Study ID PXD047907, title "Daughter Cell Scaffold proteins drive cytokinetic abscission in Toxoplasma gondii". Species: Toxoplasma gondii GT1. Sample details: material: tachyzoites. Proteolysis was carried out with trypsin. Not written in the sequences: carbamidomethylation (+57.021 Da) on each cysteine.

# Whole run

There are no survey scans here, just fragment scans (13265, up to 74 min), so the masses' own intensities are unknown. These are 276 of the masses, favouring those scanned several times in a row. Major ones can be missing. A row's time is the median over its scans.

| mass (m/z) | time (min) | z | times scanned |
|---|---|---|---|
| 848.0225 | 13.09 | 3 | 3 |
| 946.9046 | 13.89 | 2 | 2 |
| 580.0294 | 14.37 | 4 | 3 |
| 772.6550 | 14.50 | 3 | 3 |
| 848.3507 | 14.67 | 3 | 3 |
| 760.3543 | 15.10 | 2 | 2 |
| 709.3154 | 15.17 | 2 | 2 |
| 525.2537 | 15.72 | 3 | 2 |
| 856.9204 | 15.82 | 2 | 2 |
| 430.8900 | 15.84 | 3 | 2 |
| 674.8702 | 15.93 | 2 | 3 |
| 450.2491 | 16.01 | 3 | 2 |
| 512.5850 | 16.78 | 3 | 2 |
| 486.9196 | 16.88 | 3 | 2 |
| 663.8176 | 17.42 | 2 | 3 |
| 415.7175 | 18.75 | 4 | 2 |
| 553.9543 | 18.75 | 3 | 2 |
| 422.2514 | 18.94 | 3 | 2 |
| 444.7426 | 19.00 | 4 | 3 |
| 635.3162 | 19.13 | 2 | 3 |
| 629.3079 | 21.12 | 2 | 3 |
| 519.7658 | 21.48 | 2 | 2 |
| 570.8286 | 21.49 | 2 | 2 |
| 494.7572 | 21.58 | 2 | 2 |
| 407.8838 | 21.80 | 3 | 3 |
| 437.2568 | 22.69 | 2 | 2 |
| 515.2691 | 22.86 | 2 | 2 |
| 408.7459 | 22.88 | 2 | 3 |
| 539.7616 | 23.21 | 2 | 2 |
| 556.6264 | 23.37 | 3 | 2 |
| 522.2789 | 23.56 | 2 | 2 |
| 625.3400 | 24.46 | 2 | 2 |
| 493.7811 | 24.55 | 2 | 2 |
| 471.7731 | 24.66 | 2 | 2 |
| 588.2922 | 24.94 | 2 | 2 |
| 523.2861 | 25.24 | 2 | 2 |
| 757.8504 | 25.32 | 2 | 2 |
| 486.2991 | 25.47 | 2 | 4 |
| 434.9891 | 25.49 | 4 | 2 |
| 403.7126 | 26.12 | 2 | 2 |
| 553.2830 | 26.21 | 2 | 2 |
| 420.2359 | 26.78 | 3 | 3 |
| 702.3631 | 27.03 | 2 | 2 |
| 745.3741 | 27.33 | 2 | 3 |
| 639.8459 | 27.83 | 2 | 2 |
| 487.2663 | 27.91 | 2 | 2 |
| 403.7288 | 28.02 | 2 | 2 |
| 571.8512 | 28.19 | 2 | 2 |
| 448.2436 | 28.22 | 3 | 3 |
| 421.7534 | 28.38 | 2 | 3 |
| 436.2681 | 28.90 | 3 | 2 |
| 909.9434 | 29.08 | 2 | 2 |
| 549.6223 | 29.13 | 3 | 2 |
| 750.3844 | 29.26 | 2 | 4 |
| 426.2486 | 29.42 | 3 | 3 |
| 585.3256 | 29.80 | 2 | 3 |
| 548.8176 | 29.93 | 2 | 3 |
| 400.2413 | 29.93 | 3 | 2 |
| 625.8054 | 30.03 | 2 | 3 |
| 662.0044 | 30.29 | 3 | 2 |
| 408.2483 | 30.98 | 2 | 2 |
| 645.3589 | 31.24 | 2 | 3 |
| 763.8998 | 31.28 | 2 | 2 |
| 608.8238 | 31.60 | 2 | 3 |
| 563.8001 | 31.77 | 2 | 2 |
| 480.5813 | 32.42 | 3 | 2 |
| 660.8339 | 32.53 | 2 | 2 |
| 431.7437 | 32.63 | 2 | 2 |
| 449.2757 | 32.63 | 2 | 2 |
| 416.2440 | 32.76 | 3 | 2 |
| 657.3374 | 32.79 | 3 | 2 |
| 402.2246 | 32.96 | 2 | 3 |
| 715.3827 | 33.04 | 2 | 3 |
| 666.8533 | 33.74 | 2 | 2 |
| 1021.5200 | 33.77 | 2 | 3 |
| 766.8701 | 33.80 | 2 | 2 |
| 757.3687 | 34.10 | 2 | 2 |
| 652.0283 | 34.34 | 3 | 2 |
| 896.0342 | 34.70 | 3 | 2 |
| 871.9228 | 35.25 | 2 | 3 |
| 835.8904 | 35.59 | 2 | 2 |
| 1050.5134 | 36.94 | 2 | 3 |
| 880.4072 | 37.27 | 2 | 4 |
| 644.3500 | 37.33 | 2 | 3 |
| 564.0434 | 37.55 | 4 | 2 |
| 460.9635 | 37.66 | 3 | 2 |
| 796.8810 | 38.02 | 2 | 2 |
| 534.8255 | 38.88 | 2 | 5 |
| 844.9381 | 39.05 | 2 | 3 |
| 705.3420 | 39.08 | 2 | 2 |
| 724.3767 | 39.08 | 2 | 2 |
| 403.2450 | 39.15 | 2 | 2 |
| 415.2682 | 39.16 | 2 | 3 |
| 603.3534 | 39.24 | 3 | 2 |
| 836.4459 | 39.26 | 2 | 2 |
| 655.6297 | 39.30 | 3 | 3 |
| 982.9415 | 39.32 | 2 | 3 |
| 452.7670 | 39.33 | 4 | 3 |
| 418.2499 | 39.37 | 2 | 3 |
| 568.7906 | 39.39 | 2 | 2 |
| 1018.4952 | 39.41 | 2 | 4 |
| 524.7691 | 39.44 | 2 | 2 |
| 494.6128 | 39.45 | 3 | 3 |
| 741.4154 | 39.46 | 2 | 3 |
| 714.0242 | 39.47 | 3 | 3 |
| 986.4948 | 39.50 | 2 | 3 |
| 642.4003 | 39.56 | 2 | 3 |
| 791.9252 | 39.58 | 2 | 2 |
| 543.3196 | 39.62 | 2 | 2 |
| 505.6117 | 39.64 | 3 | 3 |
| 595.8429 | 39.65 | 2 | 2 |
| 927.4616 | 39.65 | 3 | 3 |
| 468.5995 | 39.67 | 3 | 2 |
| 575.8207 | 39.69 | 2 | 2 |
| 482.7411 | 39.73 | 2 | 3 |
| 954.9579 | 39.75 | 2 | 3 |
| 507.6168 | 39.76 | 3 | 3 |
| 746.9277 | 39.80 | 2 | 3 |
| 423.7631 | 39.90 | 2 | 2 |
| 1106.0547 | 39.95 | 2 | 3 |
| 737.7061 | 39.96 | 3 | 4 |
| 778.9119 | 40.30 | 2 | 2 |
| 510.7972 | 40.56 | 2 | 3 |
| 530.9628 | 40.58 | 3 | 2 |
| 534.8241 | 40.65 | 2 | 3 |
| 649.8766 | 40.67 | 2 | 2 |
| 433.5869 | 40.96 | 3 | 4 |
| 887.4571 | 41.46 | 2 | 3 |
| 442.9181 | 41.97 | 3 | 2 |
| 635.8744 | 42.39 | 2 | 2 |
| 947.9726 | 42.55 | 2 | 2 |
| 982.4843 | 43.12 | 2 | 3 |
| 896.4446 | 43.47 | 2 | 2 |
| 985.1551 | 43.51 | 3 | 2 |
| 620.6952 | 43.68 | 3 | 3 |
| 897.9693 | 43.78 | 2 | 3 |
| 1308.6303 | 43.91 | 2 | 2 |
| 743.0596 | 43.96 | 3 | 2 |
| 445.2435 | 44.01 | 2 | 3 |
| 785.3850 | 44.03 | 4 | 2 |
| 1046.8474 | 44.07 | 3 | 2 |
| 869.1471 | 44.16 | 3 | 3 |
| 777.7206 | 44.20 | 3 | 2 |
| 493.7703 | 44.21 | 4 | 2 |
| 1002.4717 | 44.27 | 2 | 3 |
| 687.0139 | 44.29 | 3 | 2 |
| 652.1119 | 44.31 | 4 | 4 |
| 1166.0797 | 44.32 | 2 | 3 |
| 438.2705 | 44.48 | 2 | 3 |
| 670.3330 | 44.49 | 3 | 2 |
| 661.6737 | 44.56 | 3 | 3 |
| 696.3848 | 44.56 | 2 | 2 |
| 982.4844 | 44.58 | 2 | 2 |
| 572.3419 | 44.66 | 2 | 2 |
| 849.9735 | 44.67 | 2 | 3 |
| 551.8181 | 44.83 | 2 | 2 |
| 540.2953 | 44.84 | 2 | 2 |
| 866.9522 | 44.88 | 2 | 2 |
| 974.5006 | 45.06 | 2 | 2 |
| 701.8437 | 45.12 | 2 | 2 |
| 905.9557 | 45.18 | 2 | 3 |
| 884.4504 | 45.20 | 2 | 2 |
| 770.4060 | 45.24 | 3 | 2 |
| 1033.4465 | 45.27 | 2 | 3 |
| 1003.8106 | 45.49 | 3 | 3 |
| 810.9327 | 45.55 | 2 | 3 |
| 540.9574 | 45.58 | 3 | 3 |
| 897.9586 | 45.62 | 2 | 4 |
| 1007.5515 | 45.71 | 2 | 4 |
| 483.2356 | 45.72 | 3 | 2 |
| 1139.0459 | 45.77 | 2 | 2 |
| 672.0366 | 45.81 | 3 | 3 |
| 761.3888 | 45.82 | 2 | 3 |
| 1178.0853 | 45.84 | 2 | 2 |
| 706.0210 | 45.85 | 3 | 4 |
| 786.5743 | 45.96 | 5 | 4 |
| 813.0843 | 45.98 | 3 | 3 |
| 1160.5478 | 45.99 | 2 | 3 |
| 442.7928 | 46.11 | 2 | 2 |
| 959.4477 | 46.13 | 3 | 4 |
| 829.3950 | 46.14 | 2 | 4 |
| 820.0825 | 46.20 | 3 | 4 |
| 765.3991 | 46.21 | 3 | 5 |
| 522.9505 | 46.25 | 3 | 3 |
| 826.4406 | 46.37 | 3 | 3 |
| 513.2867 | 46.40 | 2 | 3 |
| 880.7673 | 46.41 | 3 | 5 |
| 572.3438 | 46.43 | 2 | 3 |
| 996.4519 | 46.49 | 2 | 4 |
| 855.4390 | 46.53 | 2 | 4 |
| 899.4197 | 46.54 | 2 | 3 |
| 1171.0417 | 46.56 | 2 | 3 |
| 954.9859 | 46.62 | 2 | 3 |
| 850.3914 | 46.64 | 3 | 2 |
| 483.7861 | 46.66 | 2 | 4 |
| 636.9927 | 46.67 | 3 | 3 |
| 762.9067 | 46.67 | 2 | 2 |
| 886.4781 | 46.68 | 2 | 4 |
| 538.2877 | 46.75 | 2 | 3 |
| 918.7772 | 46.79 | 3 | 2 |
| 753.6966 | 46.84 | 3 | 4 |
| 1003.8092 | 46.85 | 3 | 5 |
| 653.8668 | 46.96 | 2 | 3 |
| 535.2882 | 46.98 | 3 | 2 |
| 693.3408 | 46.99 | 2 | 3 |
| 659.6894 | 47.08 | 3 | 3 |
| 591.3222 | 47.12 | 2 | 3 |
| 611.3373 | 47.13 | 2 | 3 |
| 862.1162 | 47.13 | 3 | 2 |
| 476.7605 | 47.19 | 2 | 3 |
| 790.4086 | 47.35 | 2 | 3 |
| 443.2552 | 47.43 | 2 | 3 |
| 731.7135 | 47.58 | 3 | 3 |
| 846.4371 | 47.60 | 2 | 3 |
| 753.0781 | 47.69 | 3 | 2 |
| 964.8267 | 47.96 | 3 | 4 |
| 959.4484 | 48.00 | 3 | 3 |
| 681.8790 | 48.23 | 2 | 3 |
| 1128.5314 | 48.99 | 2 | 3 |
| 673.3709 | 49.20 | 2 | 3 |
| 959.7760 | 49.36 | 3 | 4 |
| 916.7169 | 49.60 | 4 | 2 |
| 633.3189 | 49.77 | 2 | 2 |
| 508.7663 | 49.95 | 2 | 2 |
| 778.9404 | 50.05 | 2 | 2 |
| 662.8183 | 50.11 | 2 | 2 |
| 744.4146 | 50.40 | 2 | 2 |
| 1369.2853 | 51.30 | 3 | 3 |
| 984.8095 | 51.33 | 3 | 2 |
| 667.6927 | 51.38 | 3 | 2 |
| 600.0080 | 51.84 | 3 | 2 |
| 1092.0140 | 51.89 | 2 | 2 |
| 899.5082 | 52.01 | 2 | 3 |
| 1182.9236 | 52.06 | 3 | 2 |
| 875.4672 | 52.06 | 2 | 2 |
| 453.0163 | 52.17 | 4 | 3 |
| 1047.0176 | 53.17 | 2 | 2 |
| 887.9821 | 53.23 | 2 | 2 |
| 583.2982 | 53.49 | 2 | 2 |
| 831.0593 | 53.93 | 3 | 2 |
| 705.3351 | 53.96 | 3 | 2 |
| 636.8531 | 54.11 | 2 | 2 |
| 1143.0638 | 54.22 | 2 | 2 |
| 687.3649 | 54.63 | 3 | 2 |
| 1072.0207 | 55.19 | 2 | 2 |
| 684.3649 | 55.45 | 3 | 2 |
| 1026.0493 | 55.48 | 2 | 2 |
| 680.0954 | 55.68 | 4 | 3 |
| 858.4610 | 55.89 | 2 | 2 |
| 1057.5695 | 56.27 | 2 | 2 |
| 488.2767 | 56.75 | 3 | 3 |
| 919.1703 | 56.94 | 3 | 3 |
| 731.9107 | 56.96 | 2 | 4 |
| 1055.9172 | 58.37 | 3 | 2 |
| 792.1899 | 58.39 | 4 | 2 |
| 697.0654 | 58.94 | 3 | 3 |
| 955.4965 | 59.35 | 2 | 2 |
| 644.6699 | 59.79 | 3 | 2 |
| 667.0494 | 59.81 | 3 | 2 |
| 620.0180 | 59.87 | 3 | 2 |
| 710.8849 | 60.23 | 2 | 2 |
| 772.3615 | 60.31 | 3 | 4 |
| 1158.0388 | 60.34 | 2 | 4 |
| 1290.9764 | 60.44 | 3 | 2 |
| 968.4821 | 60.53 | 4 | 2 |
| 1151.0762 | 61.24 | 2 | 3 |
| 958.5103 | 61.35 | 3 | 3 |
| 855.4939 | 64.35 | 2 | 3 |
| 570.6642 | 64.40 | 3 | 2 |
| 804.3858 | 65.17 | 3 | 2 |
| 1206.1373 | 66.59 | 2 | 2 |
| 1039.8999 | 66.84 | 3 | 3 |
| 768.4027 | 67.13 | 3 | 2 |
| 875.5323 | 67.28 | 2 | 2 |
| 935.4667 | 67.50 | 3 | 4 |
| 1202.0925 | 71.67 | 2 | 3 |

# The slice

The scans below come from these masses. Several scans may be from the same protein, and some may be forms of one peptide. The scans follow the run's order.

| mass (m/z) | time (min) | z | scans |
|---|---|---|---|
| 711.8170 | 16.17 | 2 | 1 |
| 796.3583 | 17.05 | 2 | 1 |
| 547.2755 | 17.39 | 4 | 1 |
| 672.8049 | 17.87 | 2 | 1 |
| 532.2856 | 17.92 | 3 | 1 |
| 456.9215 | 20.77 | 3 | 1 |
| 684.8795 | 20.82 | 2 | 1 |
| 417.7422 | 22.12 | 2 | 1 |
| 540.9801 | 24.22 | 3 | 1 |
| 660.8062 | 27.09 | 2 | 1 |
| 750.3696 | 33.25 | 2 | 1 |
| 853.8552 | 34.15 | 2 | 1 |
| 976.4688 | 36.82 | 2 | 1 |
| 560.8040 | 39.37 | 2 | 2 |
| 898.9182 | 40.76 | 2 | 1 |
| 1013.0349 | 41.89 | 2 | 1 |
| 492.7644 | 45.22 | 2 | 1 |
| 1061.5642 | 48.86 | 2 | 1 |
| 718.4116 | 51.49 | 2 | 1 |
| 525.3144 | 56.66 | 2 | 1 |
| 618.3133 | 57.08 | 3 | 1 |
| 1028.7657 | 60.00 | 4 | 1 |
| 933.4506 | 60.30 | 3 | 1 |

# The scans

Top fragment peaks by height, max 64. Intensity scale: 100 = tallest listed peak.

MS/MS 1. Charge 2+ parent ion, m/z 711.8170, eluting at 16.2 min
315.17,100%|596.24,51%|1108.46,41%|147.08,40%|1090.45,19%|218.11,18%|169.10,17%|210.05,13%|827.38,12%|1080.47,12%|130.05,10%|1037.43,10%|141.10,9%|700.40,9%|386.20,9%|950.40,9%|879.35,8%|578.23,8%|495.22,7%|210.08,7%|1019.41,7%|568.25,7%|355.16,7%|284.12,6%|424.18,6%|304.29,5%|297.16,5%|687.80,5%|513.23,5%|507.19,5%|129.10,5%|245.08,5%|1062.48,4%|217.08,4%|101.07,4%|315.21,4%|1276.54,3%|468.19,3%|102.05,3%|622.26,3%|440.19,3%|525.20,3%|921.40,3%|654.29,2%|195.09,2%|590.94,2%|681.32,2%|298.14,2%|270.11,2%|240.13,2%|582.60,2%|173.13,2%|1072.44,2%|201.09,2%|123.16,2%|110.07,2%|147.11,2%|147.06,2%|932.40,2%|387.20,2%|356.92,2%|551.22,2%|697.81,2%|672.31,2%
Top candidate: HGSDAGAPGEASAPAQ (confidence 99%)
Protein: Lysine--tRNA ligase (TGGT1_205710, A0A125YM18)
Fragment assignments: 315.17 = y3, 596.24 = b7, 1108.46 = b13, 147.08 = y1, 1090.45 = b13-H2O, 218.11 = y2, 169.10 = internal AP, 827.38 = y9, 1080.47 = a13, 130.05 = y1-NH3, 1037.43 = b12, 141.10 = internal AP-CO, 386.20 = y4, 950.40 = b11, 879.35 = b10, 578.23 = b7-H2O, 1019.41 = b12-H2O, 568.25 = a7, 355.16 = internal APGE, 284.12 = internal PGE, 297.16 = y3-H2O, 513.23 = internal PGEASA, 507.19 = b6-H2O, 101.07 = imm(Q), 1276.54 = b15, 468.19 = b5, 102.05 = imm(E), 440.19 = b10^2, 525.20 = b6, 195.09 = b2, 298.14 = y3-NH3, 240.13 = internal APA, 201.09 = y2-NH3, 110.07 = imm(H), 932.40 = b11-H2O

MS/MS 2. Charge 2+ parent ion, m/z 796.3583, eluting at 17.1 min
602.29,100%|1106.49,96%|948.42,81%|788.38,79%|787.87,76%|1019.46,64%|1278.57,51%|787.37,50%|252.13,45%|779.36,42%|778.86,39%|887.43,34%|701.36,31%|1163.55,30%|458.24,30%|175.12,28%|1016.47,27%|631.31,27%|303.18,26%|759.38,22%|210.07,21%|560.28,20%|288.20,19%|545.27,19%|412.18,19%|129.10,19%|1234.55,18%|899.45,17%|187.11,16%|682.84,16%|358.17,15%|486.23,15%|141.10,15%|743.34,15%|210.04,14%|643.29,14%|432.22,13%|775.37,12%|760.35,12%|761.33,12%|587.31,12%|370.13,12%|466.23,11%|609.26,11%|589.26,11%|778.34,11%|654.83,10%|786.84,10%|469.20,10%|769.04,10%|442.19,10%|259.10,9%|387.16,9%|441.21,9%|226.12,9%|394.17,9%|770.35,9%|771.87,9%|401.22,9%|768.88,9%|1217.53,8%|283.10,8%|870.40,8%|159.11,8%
Top candidate: VSGNQSACSVGSGPER (confidence 99%)
Protein: SWI2/SNF2-containing protein RAD5 (TGGT1_318480, S7UKG9)
Fragment assignments: 602.29 = y6, 1106.49 = y11, 948.42 = y9, 1019.46 = y10, 701.36 = y7, 458.24 = y4, 175.12 = y1, 545.27 = y5, 1234.55 = y12, 187.11 = b2, 358.17 = b4, 486.23 = b5, 609.26 = y12-NH3^2, 469.20 = b5-NH3, 259.10 = internal SGN, 387.16 = internal SGNQ, 441.21 = y4-NH3, 226.12 = b3-H2O, 401.22 = y3, 1217.53 = y12-NH3, 159.11 = a2

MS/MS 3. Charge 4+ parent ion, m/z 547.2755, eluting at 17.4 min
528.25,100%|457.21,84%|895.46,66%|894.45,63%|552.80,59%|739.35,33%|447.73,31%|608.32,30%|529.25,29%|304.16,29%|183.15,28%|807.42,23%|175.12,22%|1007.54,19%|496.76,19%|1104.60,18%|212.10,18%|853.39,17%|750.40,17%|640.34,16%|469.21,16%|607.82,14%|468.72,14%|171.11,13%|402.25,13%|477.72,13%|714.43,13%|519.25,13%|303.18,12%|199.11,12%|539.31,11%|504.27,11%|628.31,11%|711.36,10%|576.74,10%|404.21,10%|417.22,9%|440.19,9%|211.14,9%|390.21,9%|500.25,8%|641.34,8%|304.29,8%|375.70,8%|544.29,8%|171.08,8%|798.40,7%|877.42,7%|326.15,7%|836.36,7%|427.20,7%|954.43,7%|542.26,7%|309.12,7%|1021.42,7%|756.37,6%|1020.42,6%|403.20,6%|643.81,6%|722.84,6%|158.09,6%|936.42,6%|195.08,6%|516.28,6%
Top candidate: RAGGDAPNNTQPLSGPNHVQR (confidence 99%)
Protein: AP2 domain transcription factor AP2X-4 (TGGT1_224050, S7W4Q7)
Fragment assignments: 528.25 = b6, 457.21 = b5, 895.46 = y8 isotope, 894.45 = y8, 552.80 = y10^2, 739.35 = b8, 447.73 = y8^2, 608.32 = y11-NH3^2, 183.15 = internal PL-CO, 807.42 = y7, 175.12 = y1, 1007.54 = y9, 1104.60 = y10, 212.10 = internal PN, 853.39 = b9, 750.40 = y6, 469.21 = b10-NH3^2, 607.82 = y11-H2O^2, 468.72 = b10-H2O^2, 402.25 = y3, 477.72 = b10^2, 303.18 = y2, 539.31 = y4, 504.27 = y9^2, 711.36 = a8, 404.21 = y7^2, 440.19 = b5-NH3, 211.14 = internal PL, 375.70 = y6^2, 544.29 = y10-NH3^2, 877.42 = y8-NH3, 326.15 = internal PNN, 836.36 = b9-NH3, 427.20 = b9^2, 954.43 = b10, 158.09 = y1-NH3, 936.42 = b10-H2O

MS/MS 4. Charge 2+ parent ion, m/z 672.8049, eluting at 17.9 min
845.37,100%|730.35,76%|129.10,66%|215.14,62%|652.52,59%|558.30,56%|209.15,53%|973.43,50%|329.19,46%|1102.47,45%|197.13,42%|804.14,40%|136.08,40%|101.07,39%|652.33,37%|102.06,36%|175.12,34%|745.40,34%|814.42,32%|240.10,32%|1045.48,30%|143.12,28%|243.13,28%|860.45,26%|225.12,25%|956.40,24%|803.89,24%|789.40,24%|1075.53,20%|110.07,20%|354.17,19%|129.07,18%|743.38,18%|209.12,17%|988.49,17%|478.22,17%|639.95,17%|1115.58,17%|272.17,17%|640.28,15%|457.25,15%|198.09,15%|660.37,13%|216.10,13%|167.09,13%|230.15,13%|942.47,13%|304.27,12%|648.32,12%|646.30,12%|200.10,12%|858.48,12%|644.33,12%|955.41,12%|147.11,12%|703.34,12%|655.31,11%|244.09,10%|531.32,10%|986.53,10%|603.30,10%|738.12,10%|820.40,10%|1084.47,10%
Top candidate: ELEQDGDTQGPR (confidence 99%)
Protein: PHD-finger domain-containing protein (TGGT1_224260, S7WBT2)
Fragment assignments: 845.37 = y8, 730.35 = y7, 215.14 = a2, 558.30 = y5, 973.43 = y9, 329.19 = y3, 1102.47 = y10, 101.07 = imm(Q), 102.06 = a1, 175.12 = y1, 243.13 = b2, 225.12 = b2-H2O, 956.40 = y9-NH3, 354.17 = b3-H2O, 478.22 = y9-H2O^2, 272.17 = y2, 457.25 = y4, 216.10 = internal QD-CO, 655.31 = y6-H2O, 244.09 = internal QD, 1084.47 = y10-H2O

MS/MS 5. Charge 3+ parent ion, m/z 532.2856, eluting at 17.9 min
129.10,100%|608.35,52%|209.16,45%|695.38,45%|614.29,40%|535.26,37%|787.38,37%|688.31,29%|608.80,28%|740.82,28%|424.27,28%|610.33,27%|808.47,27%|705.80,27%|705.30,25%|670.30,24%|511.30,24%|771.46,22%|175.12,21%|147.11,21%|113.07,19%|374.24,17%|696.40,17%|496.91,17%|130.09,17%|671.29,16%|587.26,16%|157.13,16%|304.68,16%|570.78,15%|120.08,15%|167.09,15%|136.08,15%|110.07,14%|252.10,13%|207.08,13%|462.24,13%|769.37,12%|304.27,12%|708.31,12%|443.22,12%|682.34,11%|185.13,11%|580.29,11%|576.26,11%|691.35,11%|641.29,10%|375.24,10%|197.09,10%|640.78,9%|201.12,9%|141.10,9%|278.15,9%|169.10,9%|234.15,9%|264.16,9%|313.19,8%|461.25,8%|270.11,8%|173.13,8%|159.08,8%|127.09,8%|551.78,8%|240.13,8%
Top candidate: KEEEATVISPHAGVK (confidence 99%)
Protein: AP2 domain transcription factor AP2X-4 (TGGT1_224050, S7W4Q7)
Fragment assignments: 129.10 = y1-H2O, 608.35 = y6, 695.38 = y7, 787.38 = b7, 688.31 = b6, 808.47 = y8, 670.30 = b6-H2O, 511.30 = y5, 147.11 = y1, 374.24 = y4, 130.09 = y1-NH3, 671.29 = b6-NH3, 587.26 = b5, 304.68 = y6^2, 110.07 = imm(H), 462.24 = internal PHAGV, 769.37 = b7-H2O, 240.13 = b2-H2O

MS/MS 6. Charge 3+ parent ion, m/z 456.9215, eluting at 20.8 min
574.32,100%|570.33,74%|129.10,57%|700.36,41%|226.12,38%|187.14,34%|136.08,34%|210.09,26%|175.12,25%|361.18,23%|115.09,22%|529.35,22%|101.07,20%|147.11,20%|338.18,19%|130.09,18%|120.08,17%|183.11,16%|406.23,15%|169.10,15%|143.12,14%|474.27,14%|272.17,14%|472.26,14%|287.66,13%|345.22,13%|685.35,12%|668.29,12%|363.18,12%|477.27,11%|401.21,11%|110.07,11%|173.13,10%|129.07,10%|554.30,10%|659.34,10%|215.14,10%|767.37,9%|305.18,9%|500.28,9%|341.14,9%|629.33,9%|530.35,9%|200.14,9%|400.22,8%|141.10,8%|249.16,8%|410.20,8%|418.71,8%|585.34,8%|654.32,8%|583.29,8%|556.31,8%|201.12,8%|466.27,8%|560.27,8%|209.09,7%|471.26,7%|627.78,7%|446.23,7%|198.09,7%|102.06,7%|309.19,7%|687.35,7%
Top candidate: NKVDLPQPATSAK (confidence 99%)
Protein: Lysine--tRNA ligase (TGGT1_205710, A0A125YM18)
Fragment assignments: 574.32 = y6, 570.33 = b5, 129.10 = y1-H2O, 226.12 = b2-NH3, 101.07 = imm(Q), 147.11 = y1, 130.09 = y1-NH3, 406.23 = y4, 287.66 = y6^2, 685.35 = y7-NH3, 477.27 = y5, 305.18 = y3, 200.14 = y2-H2O, 400.22 = y8^2, 556.31 = y6-H2O, 201.12 = y2-NH3

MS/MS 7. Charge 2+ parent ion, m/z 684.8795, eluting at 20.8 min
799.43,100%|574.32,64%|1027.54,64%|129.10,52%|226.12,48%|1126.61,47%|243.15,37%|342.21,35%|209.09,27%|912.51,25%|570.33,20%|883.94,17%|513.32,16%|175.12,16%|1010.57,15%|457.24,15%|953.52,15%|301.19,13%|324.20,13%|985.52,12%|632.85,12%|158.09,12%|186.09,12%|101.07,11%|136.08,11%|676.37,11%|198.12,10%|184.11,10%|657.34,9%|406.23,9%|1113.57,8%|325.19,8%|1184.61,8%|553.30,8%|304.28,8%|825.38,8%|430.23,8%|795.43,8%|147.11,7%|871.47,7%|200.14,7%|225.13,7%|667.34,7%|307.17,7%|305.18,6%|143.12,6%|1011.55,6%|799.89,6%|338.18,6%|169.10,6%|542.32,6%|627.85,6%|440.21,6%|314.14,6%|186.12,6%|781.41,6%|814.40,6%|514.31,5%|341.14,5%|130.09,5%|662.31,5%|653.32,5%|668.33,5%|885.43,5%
The same neutral mass as scan 6, in a different charge state and at about the same time. Recurring here: that scan's b5, y1, y3, y4 and y6.
Top candidate: NKVDLPQPATSAK (confidence 99%)
Protein: Lysine--tRNA ligase (TGGT1_205710, A0A125YM18)
Fragment assignments: 799.43 = y8, 574.32 = y6, 1027.54 = y10, 129.10 = y1-H2O, 226.12 = b2-NH3, 1126.61 = y11, 243.15 = b2, 342.21 = b3, 912.51 = y9, 570.33 = b5, 457.24 = b4, 324.20 = b3-H2O, 101.07 = imm(Q), 676.37 = precursor-NH3^2, 406.23 = y4, 325.19 = b3-NH3, 553.30 = b5-NH3, 795.43 = b7, 147.11 = y1, 200.14 = y2-H2O, 225.13 = b2-H2O, 305.18 = y3, 169.10 = internal PA, 627.85 = y12^2, 440.21 = b4-NH3, 781.41 = y8-H2O, 130.09 = y1-NH3

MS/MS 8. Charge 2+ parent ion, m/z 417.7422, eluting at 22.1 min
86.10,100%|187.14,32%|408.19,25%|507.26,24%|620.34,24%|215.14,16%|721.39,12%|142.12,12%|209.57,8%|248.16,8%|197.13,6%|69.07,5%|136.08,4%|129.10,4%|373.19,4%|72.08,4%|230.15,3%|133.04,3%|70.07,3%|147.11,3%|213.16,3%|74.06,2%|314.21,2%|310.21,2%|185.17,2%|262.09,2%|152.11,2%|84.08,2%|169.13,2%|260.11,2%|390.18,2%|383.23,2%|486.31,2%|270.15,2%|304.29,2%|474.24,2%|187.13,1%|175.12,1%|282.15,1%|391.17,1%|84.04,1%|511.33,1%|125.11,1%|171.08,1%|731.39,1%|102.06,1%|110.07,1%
Top candidate: ITIVCTK (confidence 99%)
Protein: Alba 2 (TGGT1_218820, A0A125YFQ6)
Fragment assignments: 86.10 = imm(L/I), 187.14 = a2, 408.19 = y3, 507.26 = y4, 620.34 = y5, 215.14 = b2, 721.39 = y6, 248.16 = y2, 197.13 = b2-H2O, 129.10 = y1-H2O, 373.19 = internal IVC, 72.08 = imm(V), 230.15 = y2-H2O, 133.04 = imm(C(cam)), 147.11 = y1, 213.16 = internal IV, 74.06 = imm(T), 314.21 = internal TIV, 310.21 = b3-H2O, 185.17 = internal IV-CO, 262.09 = internal CT, 84.08 = imm(K-NH3), 260.11 = internal VC, 390.18 = y3-H2O, 474.24 = internal TIVC, 391.17 = y3-NH3

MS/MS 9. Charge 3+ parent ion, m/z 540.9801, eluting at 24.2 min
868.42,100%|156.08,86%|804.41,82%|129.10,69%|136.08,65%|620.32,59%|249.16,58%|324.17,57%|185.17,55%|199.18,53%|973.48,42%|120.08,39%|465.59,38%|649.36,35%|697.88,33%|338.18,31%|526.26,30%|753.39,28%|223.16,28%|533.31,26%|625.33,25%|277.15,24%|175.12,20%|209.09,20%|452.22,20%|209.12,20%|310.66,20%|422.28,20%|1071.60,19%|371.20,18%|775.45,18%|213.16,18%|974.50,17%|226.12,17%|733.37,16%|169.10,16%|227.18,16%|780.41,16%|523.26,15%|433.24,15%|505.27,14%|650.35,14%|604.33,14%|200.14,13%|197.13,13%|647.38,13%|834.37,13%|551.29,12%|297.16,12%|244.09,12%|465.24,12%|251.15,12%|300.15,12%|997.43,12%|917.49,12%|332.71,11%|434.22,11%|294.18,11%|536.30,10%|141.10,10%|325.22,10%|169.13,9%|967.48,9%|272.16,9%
Top candidate: IIPPVKPQQPAGAPAH (confidence 99%)
Protein: Uncharacterized protein (TGGT1_268760, S7V5A9)
Fragment assignments: 156.08 = y1, 620.32 = y7, 324.17 = y3, 199.18 = a2, 973.48 = y10, 465.59 = y14^3, 649.36 = y13^2, 697.88 = y14^2, 452.22 = y5, 310.66 = y7^2, 422.28 = internal PPVK, 226.12 = internal PAG, 227.18 = b2, 523.26 = y6, 433.24 = y13^3, 551.29 = y11^2, 297.16 = internal QPA, 465.24 = internal PAGAPA, 294.18 = internal PPV, 325.22 = internal PVK

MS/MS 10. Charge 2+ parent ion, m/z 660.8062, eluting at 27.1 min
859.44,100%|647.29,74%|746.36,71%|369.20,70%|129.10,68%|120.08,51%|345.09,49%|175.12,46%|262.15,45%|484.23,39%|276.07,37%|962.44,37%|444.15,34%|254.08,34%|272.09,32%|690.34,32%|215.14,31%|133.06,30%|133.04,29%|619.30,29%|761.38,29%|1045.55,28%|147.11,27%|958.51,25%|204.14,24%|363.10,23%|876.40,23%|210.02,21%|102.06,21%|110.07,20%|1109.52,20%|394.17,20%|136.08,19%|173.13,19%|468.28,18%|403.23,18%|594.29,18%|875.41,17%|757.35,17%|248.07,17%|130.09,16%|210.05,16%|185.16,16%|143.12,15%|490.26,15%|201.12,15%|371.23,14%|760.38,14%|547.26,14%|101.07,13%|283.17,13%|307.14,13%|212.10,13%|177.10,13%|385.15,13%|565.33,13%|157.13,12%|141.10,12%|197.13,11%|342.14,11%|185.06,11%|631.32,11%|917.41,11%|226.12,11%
Top candidate: NPFSDEEVAQGK (confidence 90%)
Protein: Phospholipase, patatin family protein (TGGT1_232600, S7V2V6)
Fragment assignments: 129.10 = y1-H2O, 120.08 = imm(F), 962.44 = y9, 147.11 = y1, 204.14 = y2, 102.06 = imm(E), 1109.52 = y10, 403.23 = y4, 875.41 = y8, 130.09 = y1-NH3, 760.38 = y7, 101.07 = imm(Q), 212.10 = b2, 342.14 = b3-NH3

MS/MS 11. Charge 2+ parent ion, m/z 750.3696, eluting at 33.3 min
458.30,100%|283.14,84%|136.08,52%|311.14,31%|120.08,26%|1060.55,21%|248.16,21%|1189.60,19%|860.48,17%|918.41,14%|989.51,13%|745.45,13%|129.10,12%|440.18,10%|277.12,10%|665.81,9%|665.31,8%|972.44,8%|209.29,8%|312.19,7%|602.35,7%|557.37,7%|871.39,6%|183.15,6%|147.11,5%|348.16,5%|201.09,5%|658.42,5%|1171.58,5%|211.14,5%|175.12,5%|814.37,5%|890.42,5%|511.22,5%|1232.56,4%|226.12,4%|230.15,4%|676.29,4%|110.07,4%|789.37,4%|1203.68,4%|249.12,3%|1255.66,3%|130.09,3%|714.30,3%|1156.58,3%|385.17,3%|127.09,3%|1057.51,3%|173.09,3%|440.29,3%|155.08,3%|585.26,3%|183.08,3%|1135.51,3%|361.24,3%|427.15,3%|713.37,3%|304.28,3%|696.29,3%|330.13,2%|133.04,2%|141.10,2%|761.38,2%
Top candidate: YFEAEDSTVPITK (confidence 99%)
Protein: AP2 domain transcription factor AP2X-4 (TGGT1_224050, S7W4Q7)
Fragment assignments: 458.30 = y4, 283.14 = a2, 136.08 = imm(Y), 311.14 = b2, 120.08 = imm(F), 1060.55 = y10, 248.16 = y2, 1189.60 = y11, 860.48 = y8, 989.51 = y9, 745.45 = y7, 129.10 = y1-H2O, 440.18 = b3, 277.12 = internal FE, 312.19 = internal PIT, 557.37 = y5, 183.15 = internal PI-CO, 147.11 = y1, 348.16 = internal FEA, 201.09 = internal EA, 658.42 = y6, 1171.58 = y11-H2O, 211.14 = internal PI, 511.22 = b4, 230.15 = y2-H2O, 249.12 = internal FE-CO, 130.09 = y1-NH3, 173.09 = internal EA-CO, 440.29 = y4-H2O, 183.08 = internal EA-H2O, 361.24 = y3, 330.13 = internal EAE

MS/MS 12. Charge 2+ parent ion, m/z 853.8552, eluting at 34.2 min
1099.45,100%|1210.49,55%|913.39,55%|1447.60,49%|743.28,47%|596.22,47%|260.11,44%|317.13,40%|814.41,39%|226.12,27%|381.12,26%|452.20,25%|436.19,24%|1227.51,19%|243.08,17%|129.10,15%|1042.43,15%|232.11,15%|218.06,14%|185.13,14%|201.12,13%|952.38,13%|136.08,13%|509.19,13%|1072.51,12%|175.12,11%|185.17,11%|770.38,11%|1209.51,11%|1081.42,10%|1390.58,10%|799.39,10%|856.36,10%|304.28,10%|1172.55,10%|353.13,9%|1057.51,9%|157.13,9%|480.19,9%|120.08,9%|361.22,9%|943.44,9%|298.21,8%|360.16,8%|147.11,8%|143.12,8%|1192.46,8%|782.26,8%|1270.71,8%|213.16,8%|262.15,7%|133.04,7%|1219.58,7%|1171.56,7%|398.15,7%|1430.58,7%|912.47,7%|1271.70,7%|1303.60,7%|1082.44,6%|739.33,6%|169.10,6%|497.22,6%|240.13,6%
Top candidate: VCGYQGEGLFCCEK (confidence 99%)
Protein: Cof family hydrolase subfamily protein (TGGT1_243910, S7UEQ4)
Fragment assignments: 1099.45 = y9, 1210.49 = y10-NH3, 913.39 = y7, 1447.60 = y12, 743.28 = y5, 596.22 = y4, 260.11 = b2, 317.13 = b3, 381.12 = internal CGY, 452.20 = a4, 436.19 = y3, 1227.51 = y10, 129.10 = y1-H2O, 1042.43 = y8, 232.11 = a2, 218.06 = internal CG, 136.08 = imm(Y), 509.19 = internal CGYQ, 1209.51 = y10-H2O, 1390.58 = y11, 856.36 = y6, 480.19 = b4, 120.08 = imm(F), 147.11 = y1, 133.04 = imm(C(cam)), 1430.58 = y12-NH3, 1082.44 = y9-NH3

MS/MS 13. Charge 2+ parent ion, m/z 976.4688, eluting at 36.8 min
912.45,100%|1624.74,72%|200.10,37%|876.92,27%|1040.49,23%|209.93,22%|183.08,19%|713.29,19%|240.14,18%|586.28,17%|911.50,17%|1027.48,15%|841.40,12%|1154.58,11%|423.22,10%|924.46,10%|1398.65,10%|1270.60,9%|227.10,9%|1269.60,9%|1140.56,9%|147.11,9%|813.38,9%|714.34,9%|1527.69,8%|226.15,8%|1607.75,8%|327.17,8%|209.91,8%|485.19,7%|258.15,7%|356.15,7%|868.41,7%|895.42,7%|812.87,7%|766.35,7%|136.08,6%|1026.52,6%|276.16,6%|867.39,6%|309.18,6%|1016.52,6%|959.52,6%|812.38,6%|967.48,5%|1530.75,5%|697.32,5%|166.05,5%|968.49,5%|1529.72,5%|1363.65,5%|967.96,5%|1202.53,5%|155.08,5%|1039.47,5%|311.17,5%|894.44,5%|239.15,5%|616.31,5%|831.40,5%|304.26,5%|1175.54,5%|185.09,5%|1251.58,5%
Top candidate: AQKPEEELDPTQYFEK (confidence 99%)
Protein: Lysine--tRNA ligase (TGGT1_205710, A0A125YM18)
Fragment assignments: 912.45 = y7, 1624.74 = y13, 200.10 = b2, 876.92 = y14^2, 1040.49 = b9, 183.08 = b2-NH3, 713.29 = internal PEEELD, 586.28 = y4, 1027.48 = y8, 423.22 = y3, 1398.65 = y11, 1270.60 = y10 isotope, 227.10 = internal PE, 1269.60 = y10, 1140.56 = y9, 147.11 = y1, 813.38 = y13^2 isotope, 714.34 = y5, 1527.69 = y12, 226.15 = internal KP, 327.17 = internal PTQ, 485.19 = internal PEEE, 258.15 = y2-H2O, 868.41 = y14-NH3^2, 895.42 = y7-NH3, 812.87 = y13^2, 766.35 = internal PTQYFE, 136.08 = imm(Y), 276.16 = y2, 812.38 = b7, 967.48 = precursor-H2O^2, 697.32 = y5-NH3, 1529.72 = b13, 967.96 = precursor-NH3^2, 311.17 = b3-NH3, 894.44 = y7-H2O, 1251.58 = y10-H2O

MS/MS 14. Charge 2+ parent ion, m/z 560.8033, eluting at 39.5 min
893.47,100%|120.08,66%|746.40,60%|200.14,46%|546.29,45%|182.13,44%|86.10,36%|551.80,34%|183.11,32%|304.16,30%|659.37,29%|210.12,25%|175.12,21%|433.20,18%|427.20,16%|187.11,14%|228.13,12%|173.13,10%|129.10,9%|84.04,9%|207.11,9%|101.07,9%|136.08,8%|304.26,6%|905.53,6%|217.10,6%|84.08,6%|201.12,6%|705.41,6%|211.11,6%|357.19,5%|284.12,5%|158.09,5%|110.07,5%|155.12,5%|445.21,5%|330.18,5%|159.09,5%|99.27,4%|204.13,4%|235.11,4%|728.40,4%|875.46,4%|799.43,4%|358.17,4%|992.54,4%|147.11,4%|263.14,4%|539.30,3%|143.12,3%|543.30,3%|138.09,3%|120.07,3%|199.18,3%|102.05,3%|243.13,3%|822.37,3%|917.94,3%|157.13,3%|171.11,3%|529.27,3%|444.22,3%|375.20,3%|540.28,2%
Top candidate: QVFSLLEER (confidence 99%)
Protein: Cof family hydrolase subfamily protein (TGGT1_243910, S7UEQ4)
Fragment assignments: 893.47 = y7, 120.08 = imm(F), 746.40 = y6, 200.14 = a2, 546.29 = y4, 86.10 = imm(L/I), 551.80 = precursor-H2O^2, 183.11 = internal SL-H2O, 304.16 = y2, 659.37 = y5, 210.12 = b2-H2O, 175.12 = y1, 433.20 = y3, 228.13 = b2, 173.13 = internal SL-CO, 84.04 = imm(E-H2O), 207.11 = internal FS-CO, 101.07 = a1, 217.10 = internal FS-H2O, 201.12 = internal SL, 211.11 = b2-NH3, 357.19 = b3-H2O, 158.09 = y1-NH3, 445.21 = b4-NH3, 235.11 = internal FS, 728.40 = y6-H2O, 875.46 = y7-H2O, 799.43 = b7-H2O, 358.17 = b3-NH3, 992.54 = y8, 102.05 = imm(E), 243.13 = internal LE, 444.22 = b4-H2O, 375.20 = b3

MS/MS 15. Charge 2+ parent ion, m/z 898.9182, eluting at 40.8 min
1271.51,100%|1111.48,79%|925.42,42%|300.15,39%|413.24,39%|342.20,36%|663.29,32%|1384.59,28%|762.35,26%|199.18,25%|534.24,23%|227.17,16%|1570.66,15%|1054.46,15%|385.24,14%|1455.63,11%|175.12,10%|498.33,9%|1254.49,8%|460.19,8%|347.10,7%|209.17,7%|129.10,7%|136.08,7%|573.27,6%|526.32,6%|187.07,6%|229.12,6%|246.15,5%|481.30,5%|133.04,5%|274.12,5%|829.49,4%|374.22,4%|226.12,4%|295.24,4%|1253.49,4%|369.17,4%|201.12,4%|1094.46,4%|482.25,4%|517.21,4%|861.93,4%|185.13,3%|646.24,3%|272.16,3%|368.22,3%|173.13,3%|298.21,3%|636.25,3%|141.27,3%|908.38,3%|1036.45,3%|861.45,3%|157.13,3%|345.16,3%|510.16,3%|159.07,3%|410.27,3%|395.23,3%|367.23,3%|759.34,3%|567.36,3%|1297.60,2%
Top candidate: LLDALCGEYVECQAR (confidence 99%)
Protein: Lysine--tRNA ligase (TGGT1_205710, A0A125YM18)
Fragment assignments: 1271.51 = y10, 1111.48 = y9, 925.42 = y7, 300.15 = internal LDA, 413.24 = b4, 342.20 = b3, 663.29 = y5, 1384.59 = y11, 762.35 = y6, 199.18 = a2, 534.24 = y4, 227.17 = b2, 1570.66 = y13, 1054.46 = y8, 385.24 = a4, 1455.63 = y12, 175.12 = y1, 498.33 = a5, 1254.49 = y10-NH3, 460.19 = internal DALC, 347.10 = internal CGE, 136.08 = imm(Y), 526.32 = b5, 187.07 = internal DA, 229.12 = internal LD, 246.15 = y2, 133.04 = imm(C(cam)), 274.12 = internal LC, 374.22 = y3, 1253.49 = y10-H2O, 201.12 = internal LD-CO, 1094.46 = y9-NH3, 517.21 = internal VECQ, 185.13 = internal AL, 1036.45 = y8-H2O, 157.13 = internal AL-CO, 345.16 = internal ALC, 510.16 = internal CGEY, 159.07 = internal DA-CO, 395.23 = b4-H2O

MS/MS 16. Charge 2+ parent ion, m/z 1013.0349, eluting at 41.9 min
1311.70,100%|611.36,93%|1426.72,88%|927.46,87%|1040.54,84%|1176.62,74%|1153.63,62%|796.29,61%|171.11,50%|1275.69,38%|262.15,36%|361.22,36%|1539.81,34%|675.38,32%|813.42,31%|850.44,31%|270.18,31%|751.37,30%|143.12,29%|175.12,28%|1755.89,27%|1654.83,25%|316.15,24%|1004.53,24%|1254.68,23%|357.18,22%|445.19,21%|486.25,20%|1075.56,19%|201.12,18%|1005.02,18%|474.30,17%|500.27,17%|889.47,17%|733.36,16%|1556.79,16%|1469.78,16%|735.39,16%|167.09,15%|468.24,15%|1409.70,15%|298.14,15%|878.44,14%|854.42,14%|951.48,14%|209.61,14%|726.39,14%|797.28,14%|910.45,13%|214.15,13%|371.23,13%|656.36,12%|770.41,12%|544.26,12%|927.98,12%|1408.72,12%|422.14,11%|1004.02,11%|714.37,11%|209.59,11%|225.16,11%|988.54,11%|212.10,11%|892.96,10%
Top candidate: AVVTDLDGTLLNSDHLVSR (confidence 99%)
Protein: Cof family hydrolase subfamily protein (TGGT1_243910, S7UEQ4)
Fragment assignments: 1311.70 = y12, 611.36 = y5, 1426.72 = y13, 927.46 = y8, 1040.54 = y9, 1153.63 = y10, 171.11 = b2, 262.15 = y2, 361.22 = y3, 1539.81 = y14, 813.42 = y7, 270.18 = b3, 143.12 = a2, 175.12 = y1, 1755.89 = y16, 1654.83 = y15, 316.15 = internal VTD, 1254.68 = y11, 445.19 = internal TDLD, 486.25 = b5, 201.12 = internal VT, 474.30 = y4, 468.24 = b5-H2O, 1409.70 = y13-NH3, 298.14 = internal VTD-H2O, 878.44 = y16^2, 854.42 = b9-H2O, 726.39 = y6, 371.23 = b4, 770.41 = y14^2, 927.98 = y17^2, 1408.72 = y13-H2O, 1004.02 = precursor-H2O^2, 714.37 = b7

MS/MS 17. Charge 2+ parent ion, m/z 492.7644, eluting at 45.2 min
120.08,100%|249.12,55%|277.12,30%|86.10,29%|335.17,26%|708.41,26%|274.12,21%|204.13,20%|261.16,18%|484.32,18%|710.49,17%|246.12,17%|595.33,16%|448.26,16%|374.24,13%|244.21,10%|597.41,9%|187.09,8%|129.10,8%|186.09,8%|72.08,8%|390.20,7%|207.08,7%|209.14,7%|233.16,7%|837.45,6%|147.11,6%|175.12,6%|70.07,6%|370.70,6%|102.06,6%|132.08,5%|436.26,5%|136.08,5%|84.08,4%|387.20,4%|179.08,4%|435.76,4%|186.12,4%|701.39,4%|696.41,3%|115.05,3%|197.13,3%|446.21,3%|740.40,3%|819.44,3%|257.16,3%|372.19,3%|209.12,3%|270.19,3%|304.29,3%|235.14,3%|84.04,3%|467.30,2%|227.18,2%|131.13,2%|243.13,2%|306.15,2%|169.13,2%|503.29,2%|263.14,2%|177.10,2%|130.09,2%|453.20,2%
Top candidate: FELFLMGK (confidence 99%)
Protein: Lysine--tRNA ligase (TGGT1_205710, A0A125YM18)
Fragment assignments: 120.08 = imm(F), 249.12 = a2, 277.12 = b2, 86.10 = imm(L/I), 335.17 = y3, 708.41 = y6, 204.13 = y2, 261.16 = internal LF, 595.33 = y5, 448.26 = y4, 374.24 = internal LFL, 129.10 = y1-H2O, 390.20 = b3, 233.16 = internal LF-CO, 837.45 = y7, 147.11 = y1, 102.06 = imm(E), 84.08 = imm(K-NH3), 186.12 = y2-H2O, 819.44 = y7-H2O, 372.19 = b3-H2O, 84.04 = imm(E-H2O), 243.13 = internal EL, 503.29 = internal ELFL, 130.09 = y1-NH3

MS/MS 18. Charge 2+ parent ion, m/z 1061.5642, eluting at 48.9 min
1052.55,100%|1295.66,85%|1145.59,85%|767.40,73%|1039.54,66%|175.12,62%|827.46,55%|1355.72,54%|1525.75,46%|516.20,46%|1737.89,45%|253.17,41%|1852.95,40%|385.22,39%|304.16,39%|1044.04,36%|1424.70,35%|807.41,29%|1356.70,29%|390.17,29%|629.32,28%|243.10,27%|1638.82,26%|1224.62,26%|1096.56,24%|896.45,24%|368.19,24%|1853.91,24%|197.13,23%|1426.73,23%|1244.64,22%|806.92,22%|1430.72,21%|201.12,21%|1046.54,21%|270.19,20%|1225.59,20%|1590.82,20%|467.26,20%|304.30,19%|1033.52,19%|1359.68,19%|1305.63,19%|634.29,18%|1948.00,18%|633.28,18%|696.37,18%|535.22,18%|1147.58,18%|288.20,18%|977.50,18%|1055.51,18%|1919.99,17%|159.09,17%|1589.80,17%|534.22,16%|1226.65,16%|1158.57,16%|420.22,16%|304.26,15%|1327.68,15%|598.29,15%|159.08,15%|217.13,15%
Top candidate: LRDVLTEAQTVEAYLSSAR (confidence 99%)
Protein: Uncharacterized protein (TGGT1_268760, S7V5A9)
Fragment assignments: 1052.55 = precursor-H2O^2, 1295.66 = y12, 767.40 = y7, 175.12 = y1, 827.46 = b7, 1355.72 = b12, 1525.75 = y14, 1737.89 = y16, 253.17 = b2-NH3, 385.22 = b3, 1424.70 = y13, 1638.82 = y15, 1224.62 = y11, 1096.56 = y10, 896.45 = y8, 368.19 = b3-NH3, 1426.73 = b13, 201.12 = internal TV, 270.19 = b2, 467.26 = b4-NH3, 1948.00 = b18, 696.37 = y6, 977.50 = y9-H2O, 1919.99 = a18, 1589.80 = b14, 420.22 = y4, 159.08 = internal SA

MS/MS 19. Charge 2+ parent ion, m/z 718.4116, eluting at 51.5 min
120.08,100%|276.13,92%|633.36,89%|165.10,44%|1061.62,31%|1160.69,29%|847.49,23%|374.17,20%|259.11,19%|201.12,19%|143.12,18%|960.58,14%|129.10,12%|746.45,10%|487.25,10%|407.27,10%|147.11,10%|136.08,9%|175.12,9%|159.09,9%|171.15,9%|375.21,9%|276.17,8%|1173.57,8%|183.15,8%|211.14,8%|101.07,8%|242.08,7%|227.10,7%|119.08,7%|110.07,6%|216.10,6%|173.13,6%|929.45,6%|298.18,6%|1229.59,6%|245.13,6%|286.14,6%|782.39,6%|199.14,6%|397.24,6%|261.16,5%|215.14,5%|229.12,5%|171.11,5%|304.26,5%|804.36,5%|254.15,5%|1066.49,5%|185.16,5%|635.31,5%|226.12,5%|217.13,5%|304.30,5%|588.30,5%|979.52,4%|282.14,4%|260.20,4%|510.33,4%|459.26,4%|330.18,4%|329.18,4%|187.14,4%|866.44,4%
Top candidate: FQVTLTIPEFIK (confidence 99%)
Protein: Lysine--tRNA ligase (TGGT1_205710, A0A125YM18)
Fragment assignments: 120.08 = imm(F), 276.13 = b2, 633.36 = y5, 1061.62 = y9, 1160.69 = y10, 847.49 = y7, 374.17 = internal PEF, 259.11 = b2-NH3, 201.12 = internal VT, 960.58 = y8, 129.10 = y1-H2O, 746.45 = y6, 487.25 = internal IPEF, 407.27 = y3, 147.11 = y1, 375.21 = b3, 183.15 = internal IP-CO, 211.14 = internal IP, 101.07 = imm(Q), 227.10 = internal PE, 173.13 = internal VT-CO, 261.16 = internal FI, 215.14 = internal TL, 260.20 = y2, 329.18 = internal QVT, 187.14 = internal TL-CO

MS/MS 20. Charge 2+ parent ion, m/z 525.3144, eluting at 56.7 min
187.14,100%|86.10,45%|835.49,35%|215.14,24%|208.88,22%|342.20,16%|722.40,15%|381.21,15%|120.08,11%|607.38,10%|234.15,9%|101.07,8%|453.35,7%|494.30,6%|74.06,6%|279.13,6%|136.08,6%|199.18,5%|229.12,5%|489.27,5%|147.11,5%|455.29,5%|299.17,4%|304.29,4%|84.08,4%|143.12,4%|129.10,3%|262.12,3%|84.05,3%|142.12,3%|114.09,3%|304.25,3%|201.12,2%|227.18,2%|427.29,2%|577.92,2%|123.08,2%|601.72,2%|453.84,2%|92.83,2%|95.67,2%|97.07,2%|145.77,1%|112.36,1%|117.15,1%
Top candidate: TLLDLLFSK (confidence 99%)
Protein: C2 domain-containing protein (TGGT1_269990, S7V3Y2)
Fragment assignments: 187.14 = a2, 86.10 = imm(L/I), 835.49 = y7, 215.14 = b2, 342.20 = internal LLD, 722.40 = y6, 381.21 = y3, 120.08 = imm(F), 607.38 = y5, 234.15 = y2, 494.30 = y4, 74.06 = a1, 199.18 = internal LL-CO, 229.12 = internal LD, 489.27 = internal DLLF, 147.11 = y1, 455.29 = internal LLDL, 84.08 = imm(K-NH3), 129.10 = y1-H2O, 201.12 = internal LD-CO, 227.18 = internal LL

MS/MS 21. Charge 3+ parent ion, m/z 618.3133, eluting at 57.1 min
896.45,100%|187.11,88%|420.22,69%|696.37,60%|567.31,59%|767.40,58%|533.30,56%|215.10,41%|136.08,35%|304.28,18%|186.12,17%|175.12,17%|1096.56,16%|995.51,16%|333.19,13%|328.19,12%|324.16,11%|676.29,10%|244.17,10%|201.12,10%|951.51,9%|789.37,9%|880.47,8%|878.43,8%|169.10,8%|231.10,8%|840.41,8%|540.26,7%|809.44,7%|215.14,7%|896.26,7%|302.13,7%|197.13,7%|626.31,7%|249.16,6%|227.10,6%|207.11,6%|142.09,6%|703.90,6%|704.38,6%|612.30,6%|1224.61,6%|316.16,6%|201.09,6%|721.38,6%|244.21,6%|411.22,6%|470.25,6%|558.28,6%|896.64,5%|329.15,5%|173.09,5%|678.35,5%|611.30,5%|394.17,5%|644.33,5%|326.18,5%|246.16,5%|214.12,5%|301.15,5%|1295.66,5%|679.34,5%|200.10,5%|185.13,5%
Compared with scan 18, this peptide measures about 269.20 Da lighter. The peaks in common include scan 18's y1, y4, y6, y7, y8, y10, y11 and y12. Moved by the same mass: that scan's b7 to 558.28 (b5 here).
Top candidate: DVLTEAQTVEAYLSSAR (confidence 99%)
Protein: Uncharacterized protein (TGGT1_268760, S7V5A9)
Fragment assignments: 896.45 = y8, 187.11 = a2, 420.22 = y4, 696.37 = y6, 767.40 = y7, 533.30 = y5, 215.10 = b2, 136.08 = imm(Y), 175.12 = y1, 1096.56 = y10, 995.51 = y9, 333.19 = y3, 328.19 = b3, 201.12 = internal TV, 878.43 = y8-H2O, 231.10 = internal TE, 840.41 = b8-H2O, 540.26 = b5-H2O, 215.14 = internal LT, 302.13 = internal TEA, 197.13 = internal LT-H2O, 1224.61 = y11, 316.16 = y3-NH3, 201.09 = internal EA, 411.22 = b4-H2O, 558.28 = b5, 329.15 = internal EAQ, 173.09 = internal EA-CO, 678.35 = y6-H2O, 611.30 = b6-H2O, 246.16 = y2, 301.15 = internal AQT, 1295.66 = y12, 679.34 = y6-NH3, 200.10 = internal AQ

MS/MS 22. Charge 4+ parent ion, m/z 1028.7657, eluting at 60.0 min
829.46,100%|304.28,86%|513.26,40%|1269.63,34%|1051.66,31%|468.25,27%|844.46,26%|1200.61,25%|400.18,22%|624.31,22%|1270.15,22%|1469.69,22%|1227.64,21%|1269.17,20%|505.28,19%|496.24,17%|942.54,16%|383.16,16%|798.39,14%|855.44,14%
Top candidate: GLDNLQGMSGLFDNLGTDSDGEHKLGNLASLLPNLGMIGK (confidence 60%)
Protein: Phospholipase, patatin family protein (TGGT1_232600, S7V2V6), if the peptide is right
Fragment assignments: 829.46 = y8, 513.26 = b5, 1200.61 = y35^3, 400.18 = b4, 624.31 = b6-NH3, 1269.17 = y25^2, 505.28 = y5, 496.24 = b5-NH3, 942.54 = y9, 383.16 = b4-NH3

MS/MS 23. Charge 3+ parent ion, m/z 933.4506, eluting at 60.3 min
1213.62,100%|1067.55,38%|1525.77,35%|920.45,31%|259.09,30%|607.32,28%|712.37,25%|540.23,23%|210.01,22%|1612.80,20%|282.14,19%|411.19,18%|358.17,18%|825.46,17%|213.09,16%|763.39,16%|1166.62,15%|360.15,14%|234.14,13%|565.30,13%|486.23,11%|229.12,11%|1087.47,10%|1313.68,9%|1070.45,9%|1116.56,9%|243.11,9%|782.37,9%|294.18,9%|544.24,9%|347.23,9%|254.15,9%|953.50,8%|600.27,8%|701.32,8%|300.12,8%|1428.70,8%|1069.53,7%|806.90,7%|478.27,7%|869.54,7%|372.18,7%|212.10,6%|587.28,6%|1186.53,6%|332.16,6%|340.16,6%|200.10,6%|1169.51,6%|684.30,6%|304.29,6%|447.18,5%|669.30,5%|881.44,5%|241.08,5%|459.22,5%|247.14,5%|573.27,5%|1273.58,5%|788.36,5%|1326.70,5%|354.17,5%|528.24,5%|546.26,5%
Top candidate: ASAQQNSGTNQVSPDFVNQIFSMLSK (confidence 99%)
Protein: Phospholipase, patatin family protein (TGGT1_232600, S7V2V6)
Fragment assignments: 1067.55 = y9, 1525.77 = y13, 712.37 = y6, 1612.80 = y14, 825.46 = y7, 213.09 = internal PD, 763.39 = y13^2, 1166.62 = y10, 360.15 = internal PDF, 234.14 = y2, 565.30 = y5, 486.23 = b5, 1087.47 = b11, 1313.68 = y11, 1070.45 = b11-NH3, 243.11 = internal QN, 347.23 = y3, 953.50 = y8, 600.27 = b6, 701.32 = internal PDFVNQ, 300.12 = internal SPD, 1428.70 = y12, 806.90 = y14^2, 478.27 = y4, 212.10 = b3-H2O, 1186.53 = b12, 332.16 = internal SML, 200.10 = internal AQ, 1169.51 = b12-NH3, 447.18 = internal SPDF, 669.30 = b7-H2O, 459.22 = internal PDFV, 1273.58 = b13

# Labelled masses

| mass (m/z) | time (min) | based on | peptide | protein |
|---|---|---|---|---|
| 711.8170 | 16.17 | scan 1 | HGSDAGAPGEASAPAQ | Lysine--tRNA ligase (A0A125YM18) |
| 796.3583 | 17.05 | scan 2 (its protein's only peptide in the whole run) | VSGNQSACSVGSGPER | SWI2/SNF2-containing protein RAD5 (S7UKG9) (rests on one peptide) |
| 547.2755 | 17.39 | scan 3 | RAGGDAPNNTQPLSGPNHVQR | AP2 domain transcription factor AP2X-4 (S7W4Q7) |
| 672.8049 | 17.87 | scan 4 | ELEQDGDTQGPR | PHD-finger domain-containing protein (S7WBT2) |
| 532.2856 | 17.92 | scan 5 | KEEEATVISPHAGVK | AP2 domain transcription factor AP2X-4 (S7W4Q7) |
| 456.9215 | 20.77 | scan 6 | NKVDLPQPATSAK | Lysine--tRNA ligase (A0A125YM18) |
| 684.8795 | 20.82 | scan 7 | NKVDLPQPATSAK | Lysine--tRNA ligase (A0A125YM18) |
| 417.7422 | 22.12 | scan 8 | ITIVCTK | Alba 2 (A0A125YFQ6) |
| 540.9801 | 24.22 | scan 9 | IIPPVKPQQPAGAPAH | Uncharacterized protein (S7V5A9) |
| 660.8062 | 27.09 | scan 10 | NPFSDEEVAQGK | Phospholipase, patatin family protein (S7V2V6) |
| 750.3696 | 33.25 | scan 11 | YFEAEDSTVPITK | AP2 domain transcription factor AP2X-4 (S7W4Q7) |
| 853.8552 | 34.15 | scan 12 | VCGYQGEGLFCCEK | Cof family hydrolase subfamily protein (S7UEQ4) |
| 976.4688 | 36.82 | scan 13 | AQKPEEELDPTQYFEK | Lysine--tRNA ligase (A0A125YM18) |
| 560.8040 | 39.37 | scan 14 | QVFSLLEER | Cof family hydrolase subfamily protein (S7UEQ4) |
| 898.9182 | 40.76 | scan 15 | LLDALCGEYVECQAR | Lysine--tRNA ligase (A0A125YM18) |
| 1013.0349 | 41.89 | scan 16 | AVVTDLDGTLLNSDHLVSR | Cof family hydrolase subfamily protein (S7UEQ4) |
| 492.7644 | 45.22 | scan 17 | FELFLMGK | Lysine--tRNA ligase (A0A125YM18) |
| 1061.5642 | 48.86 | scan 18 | LRDVLTEAQTVEAYLSSAR | Uncharacterized protein (S7V5A9) |
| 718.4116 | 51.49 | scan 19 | FQVTLTIPEFIK | Lysine--tRNA ligase (A0A125YM18) |
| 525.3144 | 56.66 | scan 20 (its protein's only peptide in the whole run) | TLLDLLFSK | C2 domain-containing protein (S7V3Y2) (rests on one peptide) |
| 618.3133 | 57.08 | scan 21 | DVLTEAQTVEAYLSSAR | Uncharacterized protein (S7V5A9) |
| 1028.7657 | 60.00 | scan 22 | GLDNLQGMSGLFDNLGTDSDGEHKLGNLASLLPNLGMIGK (uncertain) | Phospholipase, patatin family protein (S7V2V6), if the peptide is right |
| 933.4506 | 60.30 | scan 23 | ASAQQNSGTNQVSPDFVNQIFSMLSK | Phospholipase, patatin family protein (S7V2V6) |

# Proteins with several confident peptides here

- Scans 1, 6, 7, 13, 15, 17 and 19: 6 peptides of Lysine--tRNA ligase (TGGT1_205710, A0A125YM18). These scans cover residues 123-138, 158-169, 487-514, 544-551 and 643-658 of its 658 residues.
- Scans 3, 5 and 11: 3 peptides of AP2 domain transcription factor AP2X-4 (TGGT1_224050, S7W4Q7). These scans cover residues 481-493, 602-616 and 859-879 of its 896 residues.
- Scans 9, 18 and 21: 3 peptides of Uncharacterized protein (TGGT1_268760, S7V5A9). These scans cover residues 249-267 and 277-292 of its 292 residues.
- Scans 10 and 23: 2 peptides of Phospholipase, patatin family protein (TGGT1_232600, S7V2V6). These scans cover residues 152-177 and 548-559 of its 665 residues. Scan 22 may belong here too.
- Scans 12, 14 and 16: 3 peptides of Cof family hydrolase subfamily protein (TGGT1_243910, S7UEQ4). These scans cover residues 91-109, 184-192 and 198-211 of its 374 residues.